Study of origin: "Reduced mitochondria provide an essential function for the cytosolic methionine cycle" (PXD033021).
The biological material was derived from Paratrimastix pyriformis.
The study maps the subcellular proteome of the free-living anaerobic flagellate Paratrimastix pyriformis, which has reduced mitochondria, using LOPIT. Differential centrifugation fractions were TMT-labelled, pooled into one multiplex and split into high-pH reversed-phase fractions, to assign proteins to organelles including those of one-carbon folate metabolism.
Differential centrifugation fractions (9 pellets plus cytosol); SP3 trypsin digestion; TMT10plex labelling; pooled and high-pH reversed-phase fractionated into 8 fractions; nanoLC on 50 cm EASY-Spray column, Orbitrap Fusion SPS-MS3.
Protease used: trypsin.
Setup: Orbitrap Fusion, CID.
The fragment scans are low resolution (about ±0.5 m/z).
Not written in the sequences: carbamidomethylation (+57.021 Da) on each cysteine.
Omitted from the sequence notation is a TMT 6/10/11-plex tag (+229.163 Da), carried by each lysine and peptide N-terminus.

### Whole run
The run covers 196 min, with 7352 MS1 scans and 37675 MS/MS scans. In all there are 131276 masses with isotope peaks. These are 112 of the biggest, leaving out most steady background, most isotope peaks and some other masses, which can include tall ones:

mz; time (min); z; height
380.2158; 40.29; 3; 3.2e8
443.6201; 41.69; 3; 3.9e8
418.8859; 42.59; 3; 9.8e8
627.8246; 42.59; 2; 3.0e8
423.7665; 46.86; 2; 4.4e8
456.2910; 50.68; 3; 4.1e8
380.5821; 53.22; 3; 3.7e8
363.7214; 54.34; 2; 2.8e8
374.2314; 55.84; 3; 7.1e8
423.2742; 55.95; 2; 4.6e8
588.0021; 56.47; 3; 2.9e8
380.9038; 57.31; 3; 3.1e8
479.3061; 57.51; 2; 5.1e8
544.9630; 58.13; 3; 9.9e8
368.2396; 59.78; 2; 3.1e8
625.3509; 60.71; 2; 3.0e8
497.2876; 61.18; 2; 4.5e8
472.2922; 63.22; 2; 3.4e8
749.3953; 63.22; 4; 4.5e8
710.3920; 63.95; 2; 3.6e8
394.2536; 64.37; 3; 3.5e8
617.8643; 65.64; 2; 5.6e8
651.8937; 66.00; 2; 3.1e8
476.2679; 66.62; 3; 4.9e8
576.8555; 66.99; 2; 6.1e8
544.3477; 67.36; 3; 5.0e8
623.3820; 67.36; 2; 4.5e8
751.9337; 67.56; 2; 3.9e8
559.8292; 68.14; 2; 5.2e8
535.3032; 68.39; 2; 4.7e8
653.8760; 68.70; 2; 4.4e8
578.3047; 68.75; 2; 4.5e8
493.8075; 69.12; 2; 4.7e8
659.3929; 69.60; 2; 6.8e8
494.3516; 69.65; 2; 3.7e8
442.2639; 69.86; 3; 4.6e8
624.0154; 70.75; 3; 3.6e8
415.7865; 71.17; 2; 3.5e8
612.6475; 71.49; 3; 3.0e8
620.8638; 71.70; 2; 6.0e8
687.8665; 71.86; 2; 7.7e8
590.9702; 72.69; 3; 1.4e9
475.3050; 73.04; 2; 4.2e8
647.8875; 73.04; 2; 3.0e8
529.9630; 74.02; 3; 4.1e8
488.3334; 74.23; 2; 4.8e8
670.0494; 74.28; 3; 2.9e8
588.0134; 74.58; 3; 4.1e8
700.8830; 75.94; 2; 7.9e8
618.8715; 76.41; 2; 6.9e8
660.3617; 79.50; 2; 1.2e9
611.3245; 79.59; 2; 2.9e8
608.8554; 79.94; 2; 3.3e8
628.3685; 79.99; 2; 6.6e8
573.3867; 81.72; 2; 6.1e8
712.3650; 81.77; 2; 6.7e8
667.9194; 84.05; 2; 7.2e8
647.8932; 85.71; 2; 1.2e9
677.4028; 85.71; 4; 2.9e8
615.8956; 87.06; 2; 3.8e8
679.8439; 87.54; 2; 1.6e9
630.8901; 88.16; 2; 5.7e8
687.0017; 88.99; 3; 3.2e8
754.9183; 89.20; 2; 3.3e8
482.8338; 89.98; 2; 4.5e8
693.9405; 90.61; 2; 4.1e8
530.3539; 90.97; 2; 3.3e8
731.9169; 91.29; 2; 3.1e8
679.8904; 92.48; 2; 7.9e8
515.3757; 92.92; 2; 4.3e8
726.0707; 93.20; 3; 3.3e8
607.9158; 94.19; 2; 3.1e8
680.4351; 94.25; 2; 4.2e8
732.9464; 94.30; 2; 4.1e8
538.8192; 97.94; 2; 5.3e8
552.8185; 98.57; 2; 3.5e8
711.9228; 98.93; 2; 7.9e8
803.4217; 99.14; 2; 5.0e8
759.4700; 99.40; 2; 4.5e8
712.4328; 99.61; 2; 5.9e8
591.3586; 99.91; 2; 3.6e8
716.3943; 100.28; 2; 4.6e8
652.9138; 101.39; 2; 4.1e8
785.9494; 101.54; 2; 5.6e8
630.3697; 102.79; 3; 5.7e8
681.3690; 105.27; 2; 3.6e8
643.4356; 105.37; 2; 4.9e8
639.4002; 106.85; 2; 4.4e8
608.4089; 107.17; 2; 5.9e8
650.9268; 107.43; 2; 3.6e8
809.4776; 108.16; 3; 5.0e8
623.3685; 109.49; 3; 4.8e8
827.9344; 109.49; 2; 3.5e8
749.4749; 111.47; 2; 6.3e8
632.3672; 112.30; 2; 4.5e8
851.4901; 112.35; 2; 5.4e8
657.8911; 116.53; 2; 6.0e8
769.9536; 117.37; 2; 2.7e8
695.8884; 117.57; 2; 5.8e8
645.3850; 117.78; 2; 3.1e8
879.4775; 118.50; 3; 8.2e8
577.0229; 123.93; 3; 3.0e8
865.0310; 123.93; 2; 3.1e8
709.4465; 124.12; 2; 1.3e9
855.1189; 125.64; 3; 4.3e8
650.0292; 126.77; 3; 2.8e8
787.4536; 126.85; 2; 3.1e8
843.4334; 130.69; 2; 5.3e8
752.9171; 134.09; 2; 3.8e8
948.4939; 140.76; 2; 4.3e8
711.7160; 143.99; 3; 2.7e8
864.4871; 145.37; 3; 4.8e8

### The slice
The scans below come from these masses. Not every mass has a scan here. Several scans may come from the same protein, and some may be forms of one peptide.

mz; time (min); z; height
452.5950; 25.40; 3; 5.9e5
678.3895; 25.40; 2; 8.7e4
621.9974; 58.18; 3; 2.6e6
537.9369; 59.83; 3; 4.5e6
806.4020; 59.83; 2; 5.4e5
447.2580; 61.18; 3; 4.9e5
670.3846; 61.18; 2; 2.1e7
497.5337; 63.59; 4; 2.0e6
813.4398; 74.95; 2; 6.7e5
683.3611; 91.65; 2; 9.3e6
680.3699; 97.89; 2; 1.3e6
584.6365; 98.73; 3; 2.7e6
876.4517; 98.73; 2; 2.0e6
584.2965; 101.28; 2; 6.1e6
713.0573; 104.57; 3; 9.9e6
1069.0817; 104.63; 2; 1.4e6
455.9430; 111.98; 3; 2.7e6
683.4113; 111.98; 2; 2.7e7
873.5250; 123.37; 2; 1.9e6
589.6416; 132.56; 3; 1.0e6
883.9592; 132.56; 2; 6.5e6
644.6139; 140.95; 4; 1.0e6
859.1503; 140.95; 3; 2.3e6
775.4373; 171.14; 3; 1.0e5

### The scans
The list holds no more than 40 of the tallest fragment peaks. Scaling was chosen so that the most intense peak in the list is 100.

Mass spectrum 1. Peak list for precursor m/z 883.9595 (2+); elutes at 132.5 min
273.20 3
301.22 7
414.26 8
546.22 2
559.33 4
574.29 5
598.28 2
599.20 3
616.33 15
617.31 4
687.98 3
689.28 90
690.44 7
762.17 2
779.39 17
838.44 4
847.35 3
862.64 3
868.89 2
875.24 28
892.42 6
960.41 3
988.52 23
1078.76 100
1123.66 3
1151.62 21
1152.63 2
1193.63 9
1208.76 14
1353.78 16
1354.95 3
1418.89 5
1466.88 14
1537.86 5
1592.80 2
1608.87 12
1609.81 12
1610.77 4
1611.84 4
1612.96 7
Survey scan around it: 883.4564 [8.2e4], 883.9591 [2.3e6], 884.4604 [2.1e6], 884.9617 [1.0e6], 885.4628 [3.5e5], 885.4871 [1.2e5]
Marked peaks:
y(5)	559.33
y(6) +G	616.33
y(7) +Y	779.39
y(8) +L	892.42
y(9) +W	1078.76
y(10) +D	1193.63
y(11) +C	1353.78
y(12) +L	1466.88
b(1) +A	301.22
b(2) +L	414.26
b(3) +C	574.29
b(4) +D	689.28
b(6) +WL	988.52
b(7) +Y	1151.62
b(8) +G	1208.76
b(10) +PI	1418.89
b(12) +SS	1592.80
y(6)-H2O	598.28
a(1)	273.20
a(3)	546.22
a(5)	847.35
a(7)	1123.66
precursor-H2O^2+	875.24
y(6) M+1	617.31
b(4) M+1	690.44
b(7) M+1	1152.63
y(11) M+1	1354.95
Likeliest peptide: ALCDWLYGPISSR - 99%
From: Transmembrane protein (PAPYR_2626, A0ABQ8US48)

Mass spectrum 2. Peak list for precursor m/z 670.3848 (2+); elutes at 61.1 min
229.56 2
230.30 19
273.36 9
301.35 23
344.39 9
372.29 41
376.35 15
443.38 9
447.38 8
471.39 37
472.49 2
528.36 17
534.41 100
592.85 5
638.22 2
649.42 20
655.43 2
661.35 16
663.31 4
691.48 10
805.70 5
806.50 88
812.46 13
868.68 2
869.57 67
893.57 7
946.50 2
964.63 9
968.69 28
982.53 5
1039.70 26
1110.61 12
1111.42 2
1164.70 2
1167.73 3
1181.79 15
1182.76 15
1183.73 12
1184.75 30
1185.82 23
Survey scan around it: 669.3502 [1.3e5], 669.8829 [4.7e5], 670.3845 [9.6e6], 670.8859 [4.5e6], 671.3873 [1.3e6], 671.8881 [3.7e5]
Marked peaks:
y(1) +K	376.35
y(2) +A	447.38
y(3) +S	534.41
y(4) +D	649.42
y(5) +Y	812.46
y(6) +G	869.57
y(7) +V	968.69
y(8) +A	1039.70
b(1) +A	301.35
b(2) +A	372.29
b(3) +V	471.39
b(4) +G	528.36
b(5) +Y	691.48
b(6) +D	806.50
b(7) +S	893.57
b(8) +A	964.63
b(8)-H2O	946.50
a(1)	273.36
a(2)	344.39
a(3)	443.38
precursor-H2O^2+	661.35
b(3) M+1	472.49
Likeliest peptide: AAVGYDSAK - 99%
From: Alpha-1,4 glucan phosphorylase (PAPYR_3115, A0ABQ8UUU0)

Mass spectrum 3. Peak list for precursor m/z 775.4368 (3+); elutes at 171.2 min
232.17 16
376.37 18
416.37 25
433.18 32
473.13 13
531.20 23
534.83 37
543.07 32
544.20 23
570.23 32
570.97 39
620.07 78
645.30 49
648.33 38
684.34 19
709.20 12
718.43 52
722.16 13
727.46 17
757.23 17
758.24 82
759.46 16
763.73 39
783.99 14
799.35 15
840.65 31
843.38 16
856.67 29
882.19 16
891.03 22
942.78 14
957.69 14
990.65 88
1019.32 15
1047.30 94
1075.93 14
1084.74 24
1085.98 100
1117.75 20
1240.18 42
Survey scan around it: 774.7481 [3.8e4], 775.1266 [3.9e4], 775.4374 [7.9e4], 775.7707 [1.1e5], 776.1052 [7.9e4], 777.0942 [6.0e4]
Marked peaks:
y(2) +GR	232.17
y(6)	645.30
y(9) +ALI	942.78
y(13)^2+	684.34
b(5)	843.38
b(6) +N	957.69
b(9)^2+ +QPL	648.33
b(11)^2+ +SA	727.46
b(12)^2+ +L	783.99
b(13)^2+ +I	840.65
b(14)^2+ +T	891.03
b(16)^2+ +QA	990.65
b(17)^2+ +L	1047.30
b(18)^2+ +G	1075.93
b(11)-H2O^2+	718.43
b(14)-H2O^2+	882.19
y(4) or b(1)	416.37
Likeliest peptide: WLNQ[Deamidated]ANQPLSALITQALGR - 50%; or WLNQAN[Deamidated]QPLSALITQALGR - 25%; or WLN[Deamidated]QANQPLSALITQALGR - 20%
From: Alpha-1,4 glucan phosphorylase (PAPYR_3115, A0ABQ8UUU0)

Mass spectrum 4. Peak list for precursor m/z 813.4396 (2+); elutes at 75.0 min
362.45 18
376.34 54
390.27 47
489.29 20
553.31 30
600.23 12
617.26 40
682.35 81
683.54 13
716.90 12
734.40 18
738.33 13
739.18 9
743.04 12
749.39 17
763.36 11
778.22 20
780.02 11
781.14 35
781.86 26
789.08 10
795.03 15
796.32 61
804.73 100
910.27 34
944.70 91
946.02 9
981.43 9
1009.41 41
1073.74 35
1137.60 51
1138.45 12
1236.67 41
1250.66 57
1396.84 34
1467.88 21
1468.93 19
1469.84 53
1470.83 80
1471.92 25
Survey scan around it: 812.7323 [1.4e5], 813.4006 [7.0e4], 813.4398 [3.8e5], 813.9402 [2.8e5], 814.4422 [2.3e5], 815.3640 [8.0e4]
Marked peaks:
y(1) +K	376.34
y(2) +L	489.29
y(3) +Q	617.26
y(7)	944.70
y(8) +E	1073.74
y(9) +Y	1236.67
b(1) +C	390.27
b(2) +Y	553.31
b(3) +E	682.35
b(5) +GG	796.32
b(6) +N	910.27
b(7) +V	1009.41
b(8) +Q	1137.60
b(9) +L	1250.66
b(5)-H2O	778.22
a(1)	362.45
a(7)	981.43
precursor-H2O^2+	804.73
b(3) M+1	683.54
b(8) M+1	1138.45
Likeliest peptide: CYEGGNVQLK - 99%
From: F-actin-capping protein subunit alpha (PAPYR_4139, A0ABQ8UKL0)

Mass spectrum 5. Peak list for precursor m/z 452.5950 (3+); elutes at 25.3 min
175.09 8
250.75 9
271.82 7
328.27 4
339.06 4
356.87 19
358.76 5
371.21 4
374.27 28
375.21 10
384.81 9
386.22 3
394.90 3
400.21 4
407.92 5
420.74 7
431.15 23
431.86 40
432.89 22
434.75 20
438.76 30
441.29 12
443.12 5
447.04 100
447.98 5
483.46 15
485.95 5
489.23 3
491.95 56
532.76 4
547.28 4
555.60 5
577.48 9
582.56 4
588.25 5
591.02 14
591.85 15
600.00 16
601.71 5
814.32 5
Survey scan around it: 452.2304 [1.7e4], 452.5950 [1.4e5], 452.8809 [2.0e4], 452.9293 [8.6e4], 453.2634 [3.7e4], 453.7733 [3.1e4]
Marked peaks:
y(1) +R	175.09
y(3) +QA	374.27
y(4) +D	489.23
y(5) +V	588.25
y(7) +PE	814.32
y(7)^2+	407.92
y(8)^2+ +R	485.95
b(1) +R	386.22
b(2)^2+ +R	271.82
b(4)^2+ +PE	384.81
b(5)^2+ +V	434.75
b(6)^2+ +D	491.95
y(3) M+1	375.21
Likeliest peptide: RRPEVDQAR - 98%
From: Calmodulin A (PAPYR_734, A0ABQ8UX78)

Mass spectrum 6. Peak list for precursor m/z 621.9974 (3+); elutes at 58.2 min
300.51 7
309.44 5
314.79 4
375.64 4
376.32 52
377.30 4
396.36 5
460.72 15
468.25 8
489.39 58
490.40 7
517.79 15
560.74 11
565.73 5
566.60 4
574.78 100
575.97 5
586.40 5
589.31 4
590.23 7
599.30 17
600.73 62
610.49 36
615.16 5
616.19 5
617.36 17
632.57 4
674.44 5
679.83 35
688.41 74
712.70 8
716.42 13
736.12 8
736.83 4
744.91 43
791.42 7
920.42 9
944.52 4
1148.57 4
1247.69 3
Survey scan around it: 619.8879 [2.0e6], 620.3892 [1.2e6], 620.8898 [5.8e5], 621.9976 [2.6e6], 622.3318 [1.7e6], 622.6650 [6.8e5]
Against scan 4, the neutral mass is about 238.11 Da heavier. Recurring here: scan 4's y(1), y(2), y(3) and y(7). Moved by the same mass: scan 4's b(2) to 791.42 (b(4) here), b(3) to 920.42 (b(5) here), b(6) to 1148.57 (b(8) here), b(7) to 1247.69 (b(9) here).
Marked peaks:
y(1) +K	376.32
y(2) +L	489.39
y(3) +Q	617.36
y(3)^2+	309.44
y(4) +V	716.42
y(7) +GGN	944.52
b(2) +TH	468.25
b(3)^2+ +C	314.79
b(4) +Y	791.42
b(4)^2+	396.36
b(5) +E	920.42
b(5)^2+	460.72
b(7)^2+ +GG	517.79
b(8) +N	1148.57
b(8)^2+	574.78
b(9) +V	1247.69
b(10)^2+ +Q	688.41
b(11)^2+ +L	744.91
y(3)-H2O	599.30
b(8)-H2O^2+	565.73
y(1) M+1	377.30
y(2) M+1	490.40
Likeliest peptide: THCYEGGNVQLK - 99%
From: F-actin-capping protein subunit alpha (PAPYR_4139, A0ABQ8UKL0)

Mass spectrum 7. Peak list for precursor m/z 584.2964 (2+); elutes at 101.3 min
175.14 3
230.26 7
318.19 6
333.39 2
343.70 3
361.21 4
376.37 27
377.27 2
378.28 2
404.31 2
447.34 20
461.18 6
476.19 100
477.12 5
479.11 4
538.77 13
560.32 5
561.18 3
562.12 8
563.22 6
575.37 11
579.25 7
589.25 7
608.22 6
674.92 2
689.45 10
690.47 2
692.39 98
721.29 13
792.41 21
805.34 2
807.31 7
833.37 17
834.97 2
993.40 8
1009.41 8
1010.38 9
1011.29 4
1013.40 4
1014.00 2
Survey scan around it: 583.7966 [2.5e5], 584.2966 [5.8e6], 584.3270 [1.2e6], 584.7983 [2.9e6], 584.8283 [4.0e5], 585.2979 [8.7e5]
Marked peaks:
y(1) +R	175.14
y(4) +PFC	579.25
y(5) +L	692.39
y(6) +D	807.31
b(1) +M	361.21
b(2) +D	476.19
b(3) +L	589.25
b(5) +PF	833.37
b(6) +C	993.40
y(4)-NH3	562.12
a(5)	805.34
precursor-H2O^2+	575.37
b(2) M+1	477.12
Likeliest peptide: MDLPFCR - 80%
From: Transmembrane protein (PAPYR_2626, A0ABQ8US48), if the peptide is right

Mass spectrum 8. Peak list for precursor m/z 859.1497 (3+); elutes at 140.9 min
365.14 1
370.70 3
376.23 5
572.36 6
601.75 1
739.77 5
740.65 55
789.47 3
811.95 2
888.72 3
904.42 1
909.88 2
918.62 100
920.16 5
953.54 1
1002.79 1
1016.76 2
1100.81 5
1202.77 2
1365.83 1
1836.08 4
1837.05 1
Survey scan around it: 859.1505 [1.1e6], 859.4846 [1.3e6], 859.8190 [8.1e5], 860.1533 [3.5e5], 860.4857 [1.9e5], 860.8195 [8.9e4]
Marked peaks:
y(1) +K	376.23
y(3) +PV	572.36
y(5) +PA	740.65
y(5)^2+	370.70
b(5)	789.47
b(6) +V	888.72
b(7) +Q	1016.76
b(8) +W	1202.77
b(9) +Y	1365.83
b(11)^2+ +QE	811.95
b(13) +NV	1836.08
b(13)^2+	918.62
b(17)^2+	1100.81
b(13) M+1	1837.05
Likeliest peptide: YSPLVVQWYQENVPAPVK - 99%
From: Transmembrane protein (PAPYR_2626, A0ABQ8US48)

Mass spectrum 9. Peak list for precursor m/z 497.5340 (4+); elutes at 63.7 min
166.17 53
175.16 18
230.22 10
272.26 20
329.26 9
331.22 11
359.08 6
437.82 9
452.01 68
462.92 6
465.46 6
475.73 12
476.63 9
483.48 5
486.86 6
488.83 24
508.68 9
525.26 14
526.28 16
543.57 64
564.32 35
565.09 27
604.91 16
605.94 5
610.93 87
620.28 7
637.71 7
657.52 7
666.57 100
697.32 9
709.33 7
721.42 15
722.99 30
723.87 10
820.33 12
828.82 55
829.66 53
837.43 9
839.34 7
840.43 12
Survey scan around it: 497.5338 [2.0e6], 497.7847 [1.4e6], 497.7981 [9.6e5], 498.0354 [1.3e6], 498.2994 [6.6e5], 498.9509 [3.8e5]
Marked peaks:
y(1) +R	175.16
y(2) +R	331.22
y(2)^2+	166.17
y(4)^2+ +PD	272.26
b(4)^2+	452.01
b(6)^2+ +PQ	564.32
b(7)^2+ +F	637.71
b(8)^2+ +G	666.57
b(9)^2+ +L	722.99
b(11)^2+ +PD	828.82
y(4)-H2O	525.26
y(4)-NH3	526.28
b(8)-H2O^2+	657.52
y(9)^2+ or y(4)	543.57
b(11)-H2O^2+ or b(11)-NH3^2+	820.33
Likeliest peptide: EKGEPQFGLPDRR - 98%
From: Transmembrane protein (PAPYR_2626, A0ABQ8US48)

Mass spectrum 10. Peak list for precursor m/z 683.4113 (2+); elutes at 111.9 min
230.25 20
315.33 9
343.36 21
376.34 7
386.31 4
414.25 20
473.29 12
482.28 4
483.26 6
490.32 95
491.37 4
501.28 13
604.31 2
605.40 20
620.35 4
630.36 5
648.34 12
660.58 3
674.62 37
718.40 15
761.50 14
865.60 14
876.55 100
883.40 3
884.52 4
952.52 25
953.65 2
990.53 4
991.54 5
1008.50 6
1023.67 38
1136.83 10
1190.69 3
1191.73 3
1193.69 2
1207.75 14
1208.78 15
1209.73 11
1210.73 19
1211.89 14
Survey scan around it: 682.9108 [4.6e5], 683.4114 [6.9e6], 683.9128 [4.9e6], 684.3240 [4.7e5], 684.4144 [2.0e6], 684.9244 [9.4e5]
Marked peaks:
y(1) +K	376.34
y(2) +N	490.32
y(3) +D	605.40
y(4) +L	718.40
y(5) +F	865.60
y(6) +S	952.52
y(7) +A	1023.67
b(1) +L	343.36
b(2) +A	414.25
b(3) +S	501.28
b(4) +F	648.34
b(5) +L	761.50
b(6) +D	876.55
b(7) +N	990.53
b(3)-H2O	483.26
b(4)-H2O	630.36
a(1)	315.33
a(2)	386.31
a(4)	620.35
a(3) or y(2)-NH3	473.29
precursor-H2O^2+	674.62
y(2) M+1	491.37
y(6) M+1	953.65
Likeliest peptide: LASFLDNK - 99%
From: Alpha-1,4 glucan phosphorylase (PAPYR_3115, A0ABQ8UUU0)

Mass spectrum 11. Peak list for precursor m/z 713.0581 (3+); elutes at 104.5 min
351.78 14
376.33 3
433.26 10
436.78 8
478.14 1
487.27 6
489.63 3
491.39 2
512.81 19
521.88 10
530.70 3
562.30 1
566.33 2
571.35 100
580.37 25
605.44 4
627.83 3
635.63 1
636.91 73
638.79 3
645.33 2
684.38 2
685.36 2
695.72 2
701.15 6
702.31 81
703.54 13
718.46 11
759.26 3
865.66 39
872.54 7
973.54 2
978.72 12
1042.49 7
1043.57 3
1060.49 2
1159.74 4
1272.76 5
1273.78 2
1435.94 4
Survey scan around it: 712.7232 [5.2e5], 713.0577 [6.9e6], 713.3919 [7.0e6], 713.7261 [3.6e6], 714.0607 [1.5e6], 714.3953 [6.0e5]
Marked peaks:
y(1) +K	376.33
y(2) +D	491.39
y(3) +N	605.44
y(4) +P	702.31
y(4)^2+	351.78
y(5) +Y	865.66
y(5)^2+	433.26
y(6) +L	978.72
b(4)	645.33
b(6) +NI	872.54
b(6)^2+	436.78
b(7) +T	973.54
b(7)^2+	487.27
b(9) +SV	1159.74
b(9)^2+	580.37
b(10) +L	1272.76
b(10)^2+	636.91
b(11) +Y	1435.94
b(11)^2+	718.46
y(4)-H2O	684.38
b(8)-H2O^2+	521.88
b(9)-H2O^2+	571.35
b(10) M+1	1273.78
Likeliest peptide: QASENITSVLYPNDK - 99%
From: Alpha-1,4 glucan phosphorylase (PAPYR_3115, A0ABQ8UUU0)

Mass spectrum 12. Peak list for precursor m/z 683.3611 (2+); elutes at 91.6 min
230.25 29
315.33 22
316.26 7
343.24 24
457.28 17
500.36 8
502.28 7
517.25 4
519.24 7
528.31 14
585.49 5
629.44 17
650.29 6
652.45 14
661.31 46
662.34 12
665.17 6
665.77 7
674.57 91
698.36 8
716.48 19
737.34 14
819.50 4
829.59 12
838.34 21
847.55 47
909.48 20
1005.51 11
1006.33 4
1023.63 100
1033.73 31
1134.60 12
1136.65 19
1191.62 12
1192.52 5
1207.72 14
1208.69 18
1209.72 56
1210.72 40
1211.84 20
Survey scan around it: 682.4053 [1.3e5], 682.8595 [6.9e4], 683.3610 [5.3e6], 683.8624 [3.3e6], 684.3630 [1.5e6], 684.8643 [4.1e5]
Marked peaks:
y(4)	519.24
y(5) +M	650.29
y(6) +S	737.34
y(7) +T	838.34
y(8) +A	909.48
y(9) +N	1023.63
b(1) +I	343.24
b(2) +N	457.28
b(3) +A	528.31
b(4) +T	629.44
b(5) +S	716.48
b(6) +M	847.55
b(7) +W	1033.73
b(8) +T	1134.60
b(9) +G	1191.62
y(4)-NH3	502.28
b(5)-H2O	698.36
b(6)-H2O	829.59
a(1)	315.33
a(3)	500.36
a(6)	819.50
y(9)-H2O or a(7)	1005.51
precursor-H2O^2+	674.57
b(9) M+1	1192.52
Likeliest peptide: INATSMWTGR - 99%
From: F-actin-capping protein subunit alpha (PAPYR_4139, A0ABQ8UKL0)

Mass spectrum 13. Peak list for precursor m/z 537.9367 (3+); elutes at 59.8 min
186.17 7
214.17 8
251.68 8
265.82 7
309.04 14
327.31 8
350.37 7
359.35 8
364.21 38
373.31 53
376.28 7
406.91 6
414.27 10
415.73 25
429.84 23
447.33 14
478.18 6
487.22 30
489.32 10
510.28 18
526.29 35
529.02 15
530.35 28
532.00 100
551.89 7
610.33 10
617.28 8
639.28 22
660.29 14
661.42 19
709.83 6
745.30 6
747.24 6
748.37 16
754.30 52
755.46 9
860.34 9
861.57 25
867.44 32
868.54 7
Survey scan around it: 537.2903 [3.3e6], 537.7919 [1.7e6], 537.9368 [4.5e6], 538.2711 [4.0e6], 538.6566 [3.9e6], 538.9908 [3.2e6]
Marked peaks:
y(4)	510.28
y(5) +E	639.28
y(6) +D	754.30
y(7) +I	867.44
y(10)^2+ +HSQ	610.33
b(2) +YH	530.35
b(2)^2+	265.82
b(3) +S	617.28
b(3)^2+	309.04
b(4) +Q	745.30
b(4)^2+	373.31
b(5)^2+ +I	429.84
b(6)^2+ +D	487.22
b(7)^2+ +E	551.89
y(8)-H2O^2+	489.32
b(6)-H2O^2+	478.18
b(9)-NH3^2+ or b(9)-H2O^2+	660.29
precursor-H2O^3+	532.00
y(6) M+1	755.46
y(7) M+1	868.54
Likeliest peptide: YHSQIDESFTR - 99%
From: F-actin-capping protein subunit alpha (PAPYR_4139, A0ABQ8UKL0)

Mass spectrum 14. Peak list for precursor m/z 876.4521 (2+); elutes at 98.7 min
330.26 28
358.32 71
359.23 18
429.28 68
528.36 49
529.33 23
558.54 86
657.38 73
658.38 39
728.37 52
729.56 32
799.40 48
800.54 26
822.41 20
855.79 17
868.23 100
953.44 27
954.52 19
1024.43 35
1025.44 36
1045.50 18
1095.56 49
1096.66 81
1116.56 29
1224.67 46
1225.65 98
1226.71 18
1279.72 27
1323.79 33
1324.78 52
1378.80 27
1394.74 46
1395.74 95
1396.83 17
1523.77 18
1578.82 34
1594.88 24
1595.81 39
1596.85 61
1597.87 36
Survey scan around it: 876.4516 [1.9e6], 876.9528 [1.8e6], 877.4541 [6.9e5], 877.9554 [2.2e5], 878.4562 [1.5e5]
Marked peaks:
y(7)	822.41
y(8) +M	953.44
y(9) +A	1024.43
y(10) +A	1095.56
y(11) +E	1224.67
y(12) +V	1323.79
y(13) +A	1394.74
b(1) +Q	358.32
b(2) +A	429.28
b(3) +V	528.36
b(4) +E	657.38
b(5) +A	728.37
b(6) +A	799.40
a(1)	330.26
b(1) M+1	359.23
b(3) M+1	529.33
b(4) M+1	658.38
b(6) M+1	800.54
y(8) M+1	954.52
Likeliest peptide: QAVEAAMNAYVAER - 99%
From: F-actin-capping protein subunit alpha (PAPYR_4139, A0ABQ8UKL0)

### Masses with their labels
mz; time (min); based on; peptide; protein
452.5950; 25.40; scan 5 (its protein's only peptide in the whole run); RRPEVDQAR; Calmodulin A (A0ABQ8UX78) (rests on one peptide)
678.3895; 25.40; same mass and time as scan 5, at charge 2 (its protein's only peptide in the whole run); RRPEVDQAR; Calmodulin A (A0ABQ8UX78) (rests on one peptide)
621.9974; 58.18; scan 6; THCYEGGNVQLK; F-actin-capping protein subunit alpha (A0ABQ8UKL0)
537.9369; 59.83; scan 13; YHSQIDESFTR; F-actin-capping protein subunit alpha (A0ABQ8UKL0)
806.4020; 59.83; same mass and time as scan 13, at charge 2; YHSQIDESFTR; F-actin-capping protein subunit alpha (A0ABQ8UKL0)
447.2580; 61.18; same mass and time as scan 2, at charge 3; AAVGYDSAK; Alpha-1,4 glucan phosphorylase (A0ABQ8UUU0)
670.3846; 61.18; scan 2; AAVGYDSAK; Alpha-1,4 glucan phosphorylase (A0ABQ8UUU0)
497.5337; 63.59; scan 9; EKGEPQFGLPDRR; Transmembrane protein (A0ABQ8US48)
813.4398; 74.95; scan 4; CYEGGNVQLK; F-actin-capping protein subunit alpha (A0ABQ8UKL0)
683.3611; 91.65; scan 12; INATSMWTGR; F-actin-capping protein subunit alpha (A0ABQ8UKL0)
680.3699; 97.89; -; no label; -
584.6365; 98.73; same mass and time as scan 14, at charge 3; QAVEAAMNAYVAER; F-actin-capping protein subunit alpha (A0ABQ8UKL0)
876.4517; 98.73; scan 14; QAVEAAMNAYVAER; F-actin-capping protein subunit alpha (A0ABQ8UKL0)
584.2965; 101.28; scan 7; MDLPFCR (uncertain); Transmembrane protein (A0ABQ8US48), if the peptide is right
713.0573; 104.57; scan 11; QASENITSVLYPNDK; Alpha-1,4 glucan phosphorylase (A0ABQ8UUU0)
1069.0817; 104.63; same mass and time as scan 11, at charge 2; QASENITSVLYPNDK; Alpha-1,4 glucan phosphorylase (A0ABQ8UUU0)
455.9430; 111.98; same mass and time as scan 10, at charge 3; LASFLDNK; Alpha-1,4 glucan phosphorylase (A0ABQ8UUU0)
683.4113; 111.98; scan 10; LASFLDNK; Alpha-1,4 glucan phosphorylase (A0ABQ8UUU0)
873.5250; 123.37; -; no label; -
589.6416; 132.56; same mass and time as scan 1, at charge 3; ALCDWLYGPISSR; Transmembrane protein (A0ABQ8US48)
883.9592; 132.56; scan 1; ALCDWLYGPISSR; Transmembrane protein (A0ABQ8US48)
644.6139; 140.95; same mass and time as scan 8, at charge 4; YSPLVVQWYQENVPAPVK; Transmembrane protein (A0ABQ8US48)
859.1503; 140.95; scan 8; YSPLVVQWYQENVPAPVK; Transmembrane protein (A0ABQ8US48)
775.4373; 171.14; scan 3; WLNQ[Deamidated]ANQPLSALITQALGR (site uncertain); Alpha-1,4 glucan phosphorylase (A0ABQ8UUU0)

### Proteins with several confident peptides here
- Scans 1, 8 and 9: 3 peptides of Transmembrane protein (PAPYR_2626, A0ABQ8US48). These scans cover residues 234-251, 305-317 and 320-332 of its 374 residues. Scan 7 may belong here too.
- Scans 2, 3, 10 and 11: 4 peptides of Alpha-1,4 glucan phosphorylase (PAPYR_3115, A0ABQ8UUU0). These scans cover residues 66-73, 330-344, 544-562 and 667-675 of its 891 residues.
- Scans 4, 6, 12, 13 and 14: 5 peptides of F-actin-capping protein subunit alpha (PAPYR_4139, A0ABQ8UKL0). These scans cover residues 117-130, 159-168, 192-203 and 235-245 of its 283 residues.